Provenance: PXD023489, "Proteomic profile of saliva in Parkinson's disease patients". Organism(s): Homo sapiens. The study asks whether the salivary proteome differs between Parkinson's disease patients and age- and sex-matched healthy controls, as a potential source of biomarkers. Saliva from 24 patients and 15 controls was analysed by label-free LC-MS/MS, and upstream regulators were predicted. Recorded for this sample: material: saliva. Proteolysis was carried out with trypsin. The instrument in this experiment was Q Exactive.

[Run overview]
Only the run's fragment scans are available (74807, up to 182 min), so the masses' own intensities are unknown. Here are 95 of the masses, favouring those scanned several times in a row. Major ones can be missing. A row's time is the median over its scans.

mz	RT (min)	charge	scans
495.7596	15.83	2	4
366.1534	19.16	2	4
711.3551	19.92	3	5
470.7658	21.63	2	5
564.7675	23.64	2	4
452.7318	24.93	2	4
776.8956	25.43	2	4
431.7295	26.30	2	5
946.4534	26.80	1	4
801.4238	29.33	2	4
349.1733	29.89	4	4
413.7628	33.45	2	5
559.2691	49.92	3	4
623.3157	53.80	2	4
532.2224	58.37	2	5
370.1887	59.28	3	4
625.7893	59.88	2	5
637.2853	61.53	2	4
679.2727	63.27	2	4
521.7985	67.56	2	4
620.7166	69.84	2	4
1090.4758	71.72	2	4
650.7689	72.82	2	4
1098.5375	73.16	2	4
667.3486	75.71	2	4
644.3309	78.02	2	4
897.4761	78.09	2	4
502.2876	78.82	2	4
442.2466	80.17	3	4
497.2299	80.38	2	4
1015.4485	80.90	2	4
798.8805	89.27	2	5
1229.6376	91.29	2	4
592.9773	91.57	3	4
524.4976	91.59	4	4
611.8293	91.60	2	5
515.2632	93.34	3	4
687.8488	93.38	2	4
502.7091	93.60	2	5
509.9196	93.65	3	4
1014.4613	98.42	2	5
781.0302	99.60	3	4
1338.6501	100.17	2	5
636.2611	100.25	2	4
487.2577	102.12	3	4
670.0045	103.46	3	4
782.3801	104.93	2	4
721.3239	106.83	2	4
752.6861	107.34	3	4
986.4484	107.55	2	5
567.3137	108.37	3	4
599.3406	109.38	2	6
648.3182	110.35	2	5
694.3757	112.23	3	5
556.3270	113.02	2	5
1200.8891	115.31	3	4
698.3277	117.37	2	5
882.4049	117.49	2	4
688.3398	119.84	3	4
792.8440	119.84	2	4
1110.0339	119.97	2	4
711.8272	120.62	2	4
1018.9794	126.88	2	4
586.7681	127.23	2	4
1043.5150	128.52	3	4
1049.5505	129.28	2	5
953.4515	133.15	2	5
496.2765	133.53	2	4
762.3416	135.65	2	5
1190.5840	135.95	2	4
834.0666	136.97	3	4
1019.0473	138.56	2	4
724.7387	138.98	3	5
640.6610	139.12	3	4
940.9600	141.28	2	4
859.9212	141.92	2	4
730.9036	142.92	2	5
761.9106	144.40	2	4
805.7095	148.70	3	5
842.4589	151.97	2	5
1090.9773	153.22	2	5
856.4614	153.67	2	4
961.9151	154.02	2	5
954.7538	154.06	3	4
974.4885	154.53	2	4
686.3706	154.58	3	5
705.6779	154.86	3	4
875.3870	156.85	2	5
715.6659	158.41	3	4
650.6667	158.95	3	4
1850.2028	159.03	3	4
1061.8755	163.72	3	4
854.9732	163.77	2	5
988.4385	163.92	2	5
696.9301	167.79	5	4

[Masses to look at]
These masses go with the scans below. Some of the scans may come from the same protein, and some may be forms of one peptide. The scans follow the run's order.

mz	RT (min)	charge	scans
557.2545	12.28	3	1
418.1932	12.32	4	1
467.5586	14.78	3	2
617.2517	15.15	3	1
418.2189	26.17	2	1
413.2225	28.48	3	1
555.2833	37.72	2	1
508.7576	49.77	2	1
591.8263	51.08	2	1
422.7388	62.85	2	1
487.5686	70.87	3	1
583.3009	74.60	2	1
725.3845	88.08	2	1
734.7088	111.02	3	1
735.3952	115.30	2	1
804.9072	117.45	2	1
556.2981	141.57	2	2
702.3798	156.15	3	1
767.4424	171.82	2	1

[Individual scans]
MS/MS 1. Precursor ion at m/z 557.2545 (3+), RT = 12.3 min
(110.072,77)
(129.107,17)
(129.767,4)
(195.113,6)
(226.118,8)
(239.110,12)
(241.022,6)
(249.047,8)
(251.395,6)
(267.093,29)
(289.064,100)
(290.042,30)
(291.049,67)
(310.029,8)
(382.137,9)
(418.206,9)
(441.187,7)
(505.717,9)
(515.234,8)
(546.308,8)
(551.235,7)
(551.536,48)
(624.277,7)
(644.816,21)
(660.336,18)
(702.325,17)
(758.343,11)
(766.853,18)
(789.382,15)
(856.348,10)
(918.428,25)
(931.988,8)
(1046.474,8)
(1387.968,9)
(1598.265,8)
Annotated peaks:
* 110.072 = H immonium
* 918.428 = y7
* 644.816 = y10 2+
* 766.853 = y12 2+
* 660.336 = y5
* 702.325 = y11 2+
* 789.382 = y6
* 239.110 = a2
* 758.343 = y12-NH3 2+
* 382.137 = b3
* 418.206 = y3
* 505.717 = b8 2+
* 1046.474 = y8
* 515.234 = y8-NH3 2+
* 546.308 = y4
* 624.277 = b5
* 441.187 = b7 2+
Top candidate: HEDNKQEENKENR (prob. 99%)
Protein: Filaggrin (FLG, P20930)

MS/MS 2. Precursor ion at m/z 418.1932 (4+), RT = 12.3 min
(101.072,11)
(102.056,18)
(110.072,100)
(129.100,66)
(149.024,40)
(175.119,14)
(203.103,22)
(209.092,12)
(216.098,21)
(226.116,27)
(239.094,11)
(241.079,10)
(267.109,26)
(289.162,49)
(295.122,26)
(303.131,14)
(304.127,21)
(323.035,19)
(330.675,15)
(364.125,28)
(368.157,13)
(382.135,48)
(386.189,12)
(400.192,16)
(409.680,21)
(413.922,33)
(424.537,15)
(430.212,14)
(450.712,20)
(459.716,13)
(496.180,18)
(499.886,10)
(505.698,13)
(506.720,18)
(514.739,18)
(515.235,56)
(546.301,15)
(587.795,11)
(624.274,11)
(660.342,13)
The same neutral mass as scan 1, at another charge and at about the same time. The peaks in common include scan 1's b3, b5, y4 and y5.
Annotated peaks:
* 110.072 = H immonium
* 515.235 = y8-NH3 2+
* 289.162 = y2
* 382.135 = b3
* 364.125 = b3-H2O
* 267.109 = b2
* 304.127 = b5-NH3 2+
* 450.712 = y7-H2O 2+
* 102.056 = E immonium
* 514.739 = y8-H2O 2+
* 496.180 = b4
* 400.192 = y3-H2O
* 546.301 = y4
* 330.675 = y5 2+
* 430.212 = y10 3+
* 175.119 = y1
* 459.716 = y7 2+
* 660.342 = y5
* 368.157 = b6-NH3 2+
* 386.189 = y6-H2O 2+
* 624.274 = b5
* 101.072 = Q immonium
* 587.795 = y9 2+
Top candidate: HEDNKQEENKENR (prob. 99%)
Protein: Filaggrin (FLG, P20930)

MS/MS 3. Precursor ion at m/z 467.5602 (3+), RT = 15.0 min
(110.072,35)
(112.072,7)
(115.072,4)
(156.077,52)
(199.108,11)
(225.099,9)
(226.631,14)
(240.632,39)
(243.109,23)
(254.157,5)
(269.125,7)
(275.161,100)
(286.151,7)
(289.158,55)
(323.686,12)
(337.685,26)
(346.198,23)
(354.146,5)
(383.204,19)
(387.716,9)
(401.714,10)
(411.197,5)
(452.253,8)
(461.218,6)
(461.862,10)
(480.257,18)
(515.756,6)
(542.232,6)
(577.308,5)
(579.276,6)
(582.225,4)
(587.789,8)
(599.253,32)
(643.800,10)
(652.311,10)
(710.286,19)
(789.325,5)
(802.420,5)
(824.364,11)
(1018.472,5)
Annotated peaks: no assignments
Top candidate: not identified

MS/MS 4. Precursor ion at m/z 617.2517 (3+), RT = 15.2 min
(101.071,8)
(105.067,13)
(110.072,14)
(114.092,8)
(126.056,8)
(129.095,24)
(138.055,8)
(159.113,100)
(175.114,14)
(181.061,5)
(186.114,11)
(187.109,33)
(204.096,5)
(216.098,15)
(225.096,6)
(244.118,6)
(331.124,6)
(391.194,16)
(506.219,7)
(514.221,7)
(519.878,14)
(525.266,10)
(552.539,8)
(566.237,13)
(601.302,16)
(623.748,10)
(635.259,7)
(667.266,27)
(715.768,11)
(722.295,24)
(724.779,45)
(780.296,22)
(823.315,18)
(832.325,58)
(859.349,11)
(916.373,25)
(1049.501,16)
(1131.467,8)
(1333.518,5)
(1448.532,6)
Annotated peaks:
* 159.113 = a2
* 832.325 = y15 2+
* 724.779 = y13 2+
* 187.109 = b2
* 667.266 = y12 2+
* 916.373 = y8
* 722.295 = y6
* 780.296 = y14-NH3 2+
* 823.315 = y15-H2O 2+
* 391.194 = y3
* 216.098 = internal SQ
* 110.072 = H immonium
* 566.237 = y10 2+
* 859.349 = y7
* 715.768 = y13-H2O 2+
* 623.748 = y11 2+
* 1131.467 = y10
* 101.071 = Q immonium
* 635.259 = y5
* 506.219 = y4
* 225.096 = internal HS
* 331.124 = internal SQD
* 1333.518 = y12
Top candidate: SVSQDSDSQGHSEDSER (prob. 99%)
Protein: Filaggrin (FLG, P20930)

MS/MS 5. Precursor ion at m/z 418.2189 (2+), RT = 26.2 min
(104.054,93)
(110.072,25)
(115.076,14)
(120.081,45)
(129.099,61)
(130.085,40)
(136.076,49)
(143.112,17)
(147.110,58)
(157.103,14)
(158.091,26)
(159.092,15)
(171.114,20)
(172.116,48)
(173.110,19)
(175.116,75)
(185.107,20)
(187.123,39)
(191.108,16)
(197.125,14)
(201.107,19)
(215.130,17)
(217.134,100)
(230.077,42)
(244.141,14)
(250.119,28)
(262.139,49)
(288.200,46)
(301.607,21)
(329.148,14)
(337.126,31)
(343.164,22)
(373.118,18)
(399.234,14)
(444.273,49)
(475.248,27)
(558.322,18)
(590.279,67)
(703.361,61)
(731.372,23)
Annotated peaks:
* 147.110 = y1
* 136.076 = Y immonium
* 444.273 = y4
* 130.085 = y1-NH3
* 250.119 = a2
* 558.322 = y5
Top candidate: NYNPSLK (prob. 65%)
Protein: Immunoglobulin heavy variable 4-34 (IGHV4-34, P06331) (or a close relative), if the peptide is right

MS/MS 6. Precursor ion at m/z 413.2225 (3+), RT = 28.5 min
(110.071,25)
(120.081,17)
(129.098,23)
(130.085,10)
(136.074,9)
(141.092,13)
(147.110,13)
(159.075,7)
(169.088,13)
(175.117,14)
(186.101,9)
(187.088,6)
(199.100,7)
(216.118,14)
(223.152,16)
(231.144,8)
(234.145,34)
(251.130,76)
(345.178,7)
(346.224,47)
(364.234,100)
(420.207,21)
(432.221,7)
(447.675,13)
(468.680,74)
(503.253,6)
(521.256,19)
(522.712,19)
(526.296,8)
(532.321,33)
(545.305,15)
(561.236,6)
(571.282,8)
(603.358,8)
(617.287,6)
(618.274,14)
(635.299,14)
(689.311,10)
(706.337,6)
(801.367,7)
Annotated peaks:
* 364.234 = b3
* 346.224 = b3-H2O
* 234.145 = y2
* 532.321 = b5
* 110.071 = H immonium
* 420.207 = y4
* 521.256 = y5
* 223.152 = a2
* 635.299 = y6
* 618.274 = y6-NH3
* 147.110 = y1
* 130.085 = y1-NH3
* 689.311 = y7-NH3
* 231.144 = b4 2+
* 603.358 = b6
* 159.075 = internal TG
* 345.178 = y3-H2O
* 617.287 = y6-H2O
* 706.337 = y7
* 503.253 = y5-H2O
Top candidate: HLIPAANTGESK (prob. 99%)
Protein: 14-3-3 protein epsilon (YWHAE, P62258)

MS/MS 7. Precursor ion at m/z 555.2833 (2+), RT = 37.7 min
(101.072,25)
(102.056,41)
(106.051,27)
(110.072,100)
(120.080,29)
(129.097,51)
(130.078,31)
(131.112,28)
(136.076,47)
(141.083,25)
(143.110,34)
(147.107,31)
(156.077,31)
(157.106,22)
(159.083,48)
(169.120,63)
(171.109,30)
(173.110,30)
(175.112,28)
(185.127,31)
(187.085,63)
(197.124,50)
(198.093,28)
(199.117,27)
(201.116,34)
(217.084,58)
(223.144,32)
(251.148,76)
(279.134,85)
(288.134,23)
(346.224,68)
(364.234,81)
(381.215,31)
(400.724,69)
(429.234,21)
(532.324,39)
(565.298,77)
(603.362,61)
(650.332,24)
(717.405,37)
Relative to scan 6, this peptide measures about 128.09 Da lighter. Recurring here: that scan's b3, b5 and b6. Shifted by that mass: that scan's y2 to 106.051 (y1 here).
Annotated peaks:
* 110.072 = H immonium
* 364.234 = b3
* 251.148 = b2
* 400.724 = b8-H2O 2+
* 346.224 = b3-H2O
* 603.362 = b6
* 217.084 = y2-H2O
* 102.056 = E immonium
* 532.324 = b5
* 717.405 = b7
* 106.051 = y1
* 429.234 = b9-H2O 2+
Top candidate: HLIPAANTGES (prob. 99%)
Protein: 14-3-3 protein epsilon (YWHAE, P62258)

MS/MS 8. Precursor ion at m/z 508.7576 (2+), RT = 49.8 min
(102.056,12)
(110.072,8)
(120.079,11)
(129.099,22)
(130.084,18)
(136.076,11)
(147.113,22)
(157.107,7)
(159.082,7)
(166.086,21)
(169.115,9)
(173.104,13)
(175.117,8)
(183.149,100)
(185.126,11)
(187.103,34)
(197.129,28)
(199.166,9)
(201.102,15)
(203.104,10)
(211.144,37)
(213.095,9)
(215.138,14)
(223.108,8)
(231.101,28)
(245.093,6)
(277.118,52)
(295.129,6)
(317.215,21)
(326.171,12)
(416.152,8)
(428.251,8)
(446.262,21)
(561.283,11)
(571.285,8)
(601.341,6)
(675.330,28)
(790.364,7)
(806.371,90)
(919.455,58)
Annotated peaks:
* 183.149 = a2
* 806.371 = y7
* 919.455 = y8
* 211.144 = b2
* 675.330 = y6
* 147.113 = y1
* 446.262 = y4
* 317.215 = y3
* 130.084 = y1-NH3
* 102.056 = E immonium
* 561.283 = y5
* 428.251 = y4-H2O
Top candidate: PLMNDEGLK (prob. 99%)
Protein: Aldehyde dehydrogenase, dimeric NADP-preferring (ALDH3A1, P30838)

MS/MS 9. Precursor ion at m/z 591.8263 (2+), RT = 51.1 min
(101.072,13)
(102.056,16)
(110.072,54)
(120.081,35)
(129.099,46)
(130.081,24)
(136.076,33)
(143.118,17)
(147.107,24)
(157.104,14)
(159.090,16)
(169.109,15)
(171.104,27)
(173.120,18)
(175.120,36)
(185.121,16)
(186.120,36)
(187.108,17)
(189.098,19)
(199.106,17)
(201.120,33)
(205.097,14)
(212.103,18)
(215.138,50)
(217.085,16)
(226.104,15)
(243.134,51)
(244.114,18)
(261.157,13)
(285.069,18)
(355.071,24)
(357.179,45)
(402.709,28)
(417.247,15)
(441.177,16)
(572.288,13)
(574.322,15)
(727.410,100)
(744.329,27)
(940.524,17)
Annotated peaks:
* 727.410 = y7
* 243.134 = b2
* 215.138 = a2
* 357.179 = b3
* 940.524 = y9
* 102.056 = E immonium
* 417.247 = y4
* 261.157 = y2
Top candidate: LENVPNVGVNK (prob. 99%)
Protein: Biliverdin reductase A (BLVRA, P53004)

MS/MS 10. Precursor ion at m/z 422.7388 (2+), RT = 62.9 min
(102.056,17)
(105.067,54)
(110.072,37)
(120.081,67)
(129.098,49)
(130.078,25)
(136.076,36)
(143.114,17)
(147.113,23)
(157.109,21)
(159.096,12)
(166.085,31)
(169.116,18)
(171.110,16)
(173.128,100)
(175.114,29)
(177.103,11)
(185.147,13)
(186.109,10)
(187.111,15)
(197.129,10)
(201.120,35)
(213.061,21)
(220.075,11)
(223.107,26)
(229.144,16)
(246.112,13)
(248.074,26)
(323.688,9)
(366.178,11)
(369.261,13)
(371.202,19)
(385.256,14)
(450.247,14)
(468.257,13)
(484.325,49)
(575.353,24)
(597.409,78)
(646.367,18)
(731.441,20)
Annotated peaks:
* 597.409 = y5
* 484.325 = y4
* 248.074 = b2
* 385.256 = y3
* 220.075 = a2
Top candidate: SC(cam)LVRPL (prob. 90%)
Protein: Aldehyde dehydrogenase, dimeric NADP-preferring (ALDH3A1, P30838)

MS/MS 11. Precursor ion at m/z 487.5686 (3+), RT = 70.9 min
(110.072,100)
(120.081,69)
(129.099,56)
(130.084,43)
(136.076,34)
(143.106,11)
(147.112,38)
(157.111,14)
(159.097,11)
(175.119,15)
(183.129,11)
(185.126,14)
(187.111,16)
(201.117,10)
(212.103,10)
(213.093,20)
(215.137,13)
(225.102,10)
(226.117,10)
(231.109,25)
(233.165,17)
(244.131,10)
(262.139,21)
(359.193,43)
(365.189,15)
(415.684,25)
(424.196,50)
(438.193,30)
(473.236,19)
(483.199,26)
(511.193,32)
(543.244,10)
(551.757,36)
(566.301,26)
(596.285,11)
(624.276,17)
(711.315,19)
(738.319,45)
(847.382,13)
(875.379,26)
Annotated peaks:
* 110.072 = H immonium
* 120.081 = F immonium
* 738.319 = b6
* 359.193 = y3
* 147.112 = y1
* 551.757 = b9 2+
* 511.193 = b4
* 438.193 = b7 2+
* 875.379 = b7
* 483.199 = a4
* 262.139 = y2
* 473.236 = y4
* 624.276 = b5
* 847.382 = a7
* 596.285 = a5
* 543.244 = b9-NH3 2+
* 212.103 = internal NP
* 244.131 = y2-H2O
Top candidate: (pyro)-QFDHLNHLNPDK (prob. 99%)
Protein: Nucleobindin-2 (NUCB2, P80303)

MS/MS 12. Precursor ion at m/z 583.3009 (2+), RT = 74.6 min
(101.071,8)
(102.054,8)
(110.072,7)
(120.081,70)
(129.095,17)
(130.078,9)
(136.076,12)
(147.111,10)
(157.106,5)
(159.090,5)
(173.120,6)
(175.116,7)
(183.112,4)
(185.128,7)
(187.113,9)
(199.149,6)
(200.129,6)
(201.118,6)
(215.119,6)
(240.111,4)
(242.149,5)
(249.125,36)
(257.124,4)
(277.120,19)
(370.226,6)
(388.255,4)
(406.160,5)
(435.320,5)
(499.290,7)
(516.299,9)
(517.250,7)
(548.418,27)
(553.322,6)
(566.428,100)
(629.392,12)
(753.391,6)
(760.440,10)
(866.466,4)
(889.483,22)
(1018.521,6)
Annotated peaks:
* 120.081 = F immonium
* 249.125 = a2
* 889.483 = y7
* 277.120 = b2
* 629.392 = y5
* 760.440 = y6
* 147.111 = y1
* 101.071 = Q immonium
* 102.054 = E immonium
* 499.290 = y4-NH3
* 1018.521 = y8
* 406.160 = b3
* 388.255 = y3
Top candidate: FEEMIQQIK (prob. 99%)
Protein: T-complex protein 1 subunit epsilon (CCT5, P48643)

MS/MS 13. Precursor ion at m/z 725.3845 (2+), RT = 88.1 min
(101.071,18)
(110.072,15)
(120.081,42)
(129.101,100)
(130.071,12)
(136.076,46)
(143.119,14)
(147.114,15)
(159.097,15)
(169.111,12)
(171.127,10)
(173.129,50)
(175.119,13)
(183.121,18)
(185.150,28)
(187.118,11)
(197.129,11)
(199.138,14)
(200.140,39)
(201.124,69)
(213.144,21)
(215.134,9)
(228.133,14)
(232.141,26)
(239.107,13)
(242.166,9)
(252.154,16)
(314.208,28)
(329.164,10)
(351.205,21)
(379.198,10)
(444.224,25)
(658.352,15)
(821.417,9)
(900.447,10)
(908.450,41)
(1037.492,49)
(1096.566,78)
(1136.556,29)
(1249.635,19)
Annotated peaks:
* 201.124 = b2
* 173.129 = a2
* 1037.492 = y9
* 136.076 = Y immonium
* 908.450 = y8
* 1136.556 = y10
* 314.208 = b3
* 232.141 = y2
* 444.224 = y4
* 1249.635 = y11
* 658.352 = y6
* 175.119 = y1
* 821.417 = y7
Top candidate: TVLVESYTLPDGR (prob. 99%)
Protein: Actin-related protein 2 (ACTR2, P61160)

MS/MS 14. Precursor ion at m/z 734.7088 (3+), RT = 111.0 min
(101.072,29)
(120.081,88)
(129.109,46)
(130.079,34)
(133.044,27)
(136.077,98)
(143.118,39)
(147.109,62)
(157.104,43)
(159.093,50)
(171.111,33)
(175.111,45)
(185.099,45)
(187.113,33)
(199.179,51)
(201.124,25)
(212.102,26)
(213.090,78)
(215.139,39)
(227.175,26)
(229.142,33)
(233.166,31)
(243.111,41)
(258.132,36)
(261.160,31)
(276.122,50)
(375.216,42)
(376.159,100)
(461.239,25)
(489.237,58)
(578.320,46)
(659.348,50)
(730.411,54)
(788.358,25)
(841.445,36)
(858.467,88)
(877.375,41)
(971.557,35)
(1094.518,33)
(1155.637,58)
Annotated peaks:
* 136.077 = Y immonium
* 858.467 = y7
* 1155.637 = y10
* 489.237 = internal PDYI
* 730.411 = y6
* 659.348 = b6
* 578.320 = y10 2+
* 375.216 = y3
* 143.118 = a2
* 841.445 = y7-NH3
* 971.557 = y8
* 171.111 = b2
* 101.072 = Q immonium
* 133.044 = C(cam) immonium
Top candidate: VAPDYILC(cam)DPSIQNQIVEK (prob. 90%)
Protein: Aldehyde dehydrogenase, dimeric NADP-preferring (ALDH3A1, P30838)

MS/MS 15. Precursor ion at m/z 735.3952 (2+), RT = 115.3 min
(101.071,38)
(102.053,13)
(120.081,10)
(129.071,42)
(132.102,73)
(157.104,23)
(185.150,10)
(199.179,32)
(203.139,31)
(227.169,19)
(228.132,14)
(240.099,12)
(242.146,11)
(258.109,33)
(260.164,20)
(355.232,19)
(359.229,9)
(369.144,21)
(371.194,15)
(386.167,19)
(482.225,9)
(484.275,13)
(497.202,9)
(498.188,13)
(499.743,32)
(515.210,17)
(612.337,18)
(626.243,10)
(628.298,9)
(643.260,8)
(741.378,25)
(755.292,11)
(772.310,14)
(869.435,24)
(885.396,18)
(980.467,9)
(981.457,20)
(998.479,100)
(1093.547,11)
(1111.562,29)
Annotated peaks:
* 998.479 = b8
* 132.102 = y1
* 101.071 = Q immonium
* 258.109 = internal QE
* 199.179 = a2
* 203.139 = y2
* 1111.562 = b9
* 741.378 = b6
* 869.435 = b7
* 981.457 = b8-NH3
* 260.164 = y3
* 386.167 = internal QEQ
* 355.232 = b3
* 612.337 = b5
* 515.210 = internal QEQE
* 371.194 = internal IQE
* 484.275 = b4
* 240.099 = internal QE-H2O
* 1093.547 = b9-H2O
* 359.229 = y4
* 980.467 = b8-H2O
Top candidate: LIQEQEQELVGAL (prob. 99%)
Protein: Aldehyde dehydrogenase, dimeric NADP-preferring (ALDH3A1, P30838)

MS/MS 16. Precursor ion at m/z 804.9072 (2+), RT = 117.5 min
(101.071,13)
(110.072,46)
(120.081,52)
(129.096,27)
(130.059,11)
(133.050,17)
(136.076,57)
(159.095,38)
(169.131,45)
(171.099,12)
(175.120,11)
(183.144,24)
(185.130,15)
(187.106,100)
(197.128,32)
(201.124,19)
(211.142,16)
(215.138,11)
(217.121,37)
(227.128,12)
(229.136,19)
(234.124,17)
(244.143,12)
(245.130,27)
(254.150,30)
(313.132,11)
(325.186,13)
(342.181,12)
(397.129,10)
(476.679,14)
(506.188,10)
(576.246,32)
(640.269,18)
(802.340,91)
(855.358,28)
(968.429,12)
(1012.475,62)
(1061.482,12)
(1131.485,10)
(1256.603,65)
Annotated peaks:
* 802.340 = y7
* 1256.603 = y11
* 1012.475 = y9
* 120.081 = F immonium
* 576.246 = y5
* 254.150 = b3
* 342.181 = internal PFP
Top candidate: GVPVPFPIPEPDGC(cam)K (prob. 85%)
Protein: NPC intracellular cholesterol transporter 2 (NPC2, P61916)

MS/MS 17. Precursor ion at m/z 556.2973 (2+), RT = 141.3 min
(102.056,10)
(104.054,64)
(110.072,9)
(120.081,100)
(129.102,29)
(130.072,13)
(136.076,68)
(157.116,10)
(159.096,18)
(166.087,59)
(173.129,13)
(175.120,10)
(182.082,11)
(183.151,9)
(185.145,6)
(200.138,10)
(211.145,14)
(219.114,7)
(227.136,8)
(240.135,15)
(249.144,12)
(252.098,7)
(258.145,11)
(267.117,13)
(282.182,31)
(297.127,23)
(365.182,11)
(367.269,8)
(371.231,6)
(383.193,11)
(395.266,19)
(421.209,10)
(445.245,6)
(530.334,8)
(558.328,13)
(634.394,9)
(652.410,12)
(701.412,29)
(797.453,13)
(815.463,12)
Annotated peaks:
* 120.081 = F immonium
* 136.076 = Y immonium
* 104.054 = M immonium
* 166.087 = y1
* 282.182 = internal PLA
* 297.127 = y2
* 395.266 = internal PLAL
* 240.135 = b2-H2O
* 211.145 = internal PL
* 558.328 = internal PLALY
* 797.453 = b7-H2O
* 652.410 = b6
* 815.463 = b7
* 258.145 = b2
* 102.056 = a1
* 634.394 = b6-H2O
* 183.151 = internal PL-CO
Top candidate: EKPLALYMF (prob. 98%)
Protein: Aldehyde dehydrogenase, dimeric NADP-preferring (ALDH3A1, P30838)

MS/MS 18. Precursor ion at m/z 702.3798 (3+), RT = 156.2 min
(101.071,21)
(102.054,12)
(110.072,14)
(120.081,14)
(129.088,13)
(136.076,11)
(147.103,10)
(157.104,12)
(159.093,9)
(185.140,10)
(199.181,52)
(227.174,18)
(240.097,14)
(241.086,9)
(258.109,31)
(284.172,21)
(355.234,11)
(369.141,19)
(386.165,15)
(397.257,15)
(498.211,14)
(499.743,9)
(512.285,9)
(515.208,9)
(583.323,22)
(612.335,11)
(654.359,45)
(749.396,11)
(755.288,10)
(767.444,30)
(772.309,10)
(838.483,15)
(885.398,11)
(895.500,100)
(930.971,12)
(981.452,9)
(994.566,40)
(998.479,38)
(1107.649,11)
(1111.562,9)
Against scan 15, this peptide measures about 635.34 Da heavier. Recurring here: scan 15's b3, b5, b8 and b9. Shifted by that mass: that scan's y1 to 767.444 (y7 here), y2 to 838.483 (y8 here), y3 to 895.500 (y9 here), y4 to 994.566 (y10 here).
Annotated peaks:
* 895.500 = y9
* 199.181 = a2
* 654.359 = y6
* 994.566 = y10
* 998.479 = b8
* 258.109 = internal QE
* 767.444 = y7
* 583.323 = y5
* 284.172 = y2
* 101.071 = Q immonium
* 227.174 = b2
* 838.483 = y8
* 386.165 = internal QEQ
* 397.257 = y3
* 110.072 = H immonium
* 240.097 = internal QE-H2O
* 930.971 = y17-H2O 2+
* 102.054 = E immonium
* 612.335 = b5
* 1107.649 = y11
* 355.234 = b3
* 512.285 = y4
* 1111.562 = b9
* 515.208 = internal QEQE
* 981.452 = b8-NH3
Top candidate: LIQEQEQELVGALAADLHK (prob. 99%)
Protein: Aldehyde dehydrogenase, dimeric NADP-preferring (ALDH3A1, P30838)

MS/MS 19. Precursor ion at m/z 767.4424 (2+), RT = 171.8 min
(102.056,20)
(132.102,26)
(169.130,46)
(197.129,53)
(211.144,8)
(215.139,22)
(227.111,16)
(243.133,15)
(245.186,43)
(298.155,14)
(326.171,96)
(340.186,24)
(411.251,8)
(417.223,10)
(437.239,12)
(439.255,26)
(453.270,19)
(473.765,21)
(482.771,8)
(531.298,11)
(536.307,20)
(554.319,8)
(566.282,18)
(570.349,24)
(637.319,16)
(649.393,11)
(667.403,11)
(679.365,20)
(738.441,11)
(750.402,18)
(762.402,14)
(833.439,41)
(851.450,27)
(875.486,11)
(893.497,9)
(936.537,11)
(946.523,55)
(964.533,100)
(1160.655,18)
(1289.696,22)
Annotated peaks:
* 964.533 = y8
* 326.171 = b3-H2O
* 946.523 = y8-H2O
* 197.129 = b2-H2O
* 439.255 = b4-H2O
* 570.349 = b5
* 215.139 = b2
* 473.765 = y8-H2O 2+
* 102.056 = E immonium
* 243.133 = internal LE
* 482.771 = y8 2+
Top candidate: TLEIIEDFLLVTK (prob. 60%)
Protein: ATP-binding cassette sub-family A member 13 (ABCA13, Q86UQ4), if the peptide is right

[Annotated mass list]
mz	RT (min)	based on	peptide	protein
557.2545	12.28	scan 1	HEDNKQEENKENR	FLG
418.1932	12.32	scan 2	HEDNKQEENKENR	FLG
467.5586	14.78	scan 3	unknown	-
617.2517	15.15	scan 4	SVSQDSDSQGHSEDSER	FLG
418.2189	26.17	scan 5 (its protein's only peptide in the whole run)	NYNPSLK (uncertain)	IGHV4-34 (or a close relative), if the peptide is right (rests on one peptide)
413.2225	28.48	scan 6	HLIPAANTGESK	YWHAE
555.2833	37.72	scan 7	HLIPAANTGES	YWHAE
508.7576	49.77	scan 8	PLMNDEGLK	ALDH3A1
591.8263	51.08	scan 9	LENVPNVGVNK	BLVRA
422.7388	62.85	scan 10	SC(cam)LVRPL	ALDH3A1
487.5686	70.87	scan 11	(pyro)-QFDHLNHLNPDK	NUCB2
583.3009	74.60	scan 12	FEEMIQQIK	CCT5
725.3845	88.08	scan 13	TVLVESYTLPDGR	ACTR2
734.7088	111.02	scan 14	VAPDYILC(cam)DPSIQNQIVEK	ALDH3A1
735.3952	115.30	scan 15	LIQEQEQELVGAL	ALDH3A1
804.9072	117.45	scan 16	GVPVPFPIPEPDGC(cam)K	NPC2
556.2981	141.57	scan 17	EKPLALYMF	ALDH3A1
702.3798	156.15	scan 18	LIQEQEQELVGALAADLHK	ALDH3A1
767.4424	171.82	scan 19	TLEIIEDFLLVTK (uncertain)	ABCA13, if the peptide is right

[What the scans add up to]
- Scans 1, 2 and 4: 2 peptides of Filaggrin (FLG, P20930). These scans cover residues 110-122 and 620-636 of its 4061 residues.
- Scans 6 and 7: 2 peptides of 14-3-3 protein epsilon (YWHAE, P62258). These scans cover residues 107-118 of its 255 residues.
- Scans 8, 10, 14, 15, 17 and 18: 6 peptides of Aldehyde dehydrogenase, dimeric NADP-preferring (ALDH3A1, P30838). These scans cover residues 36-54, 245-263, 359-367 and 427-440 of its 453 residues.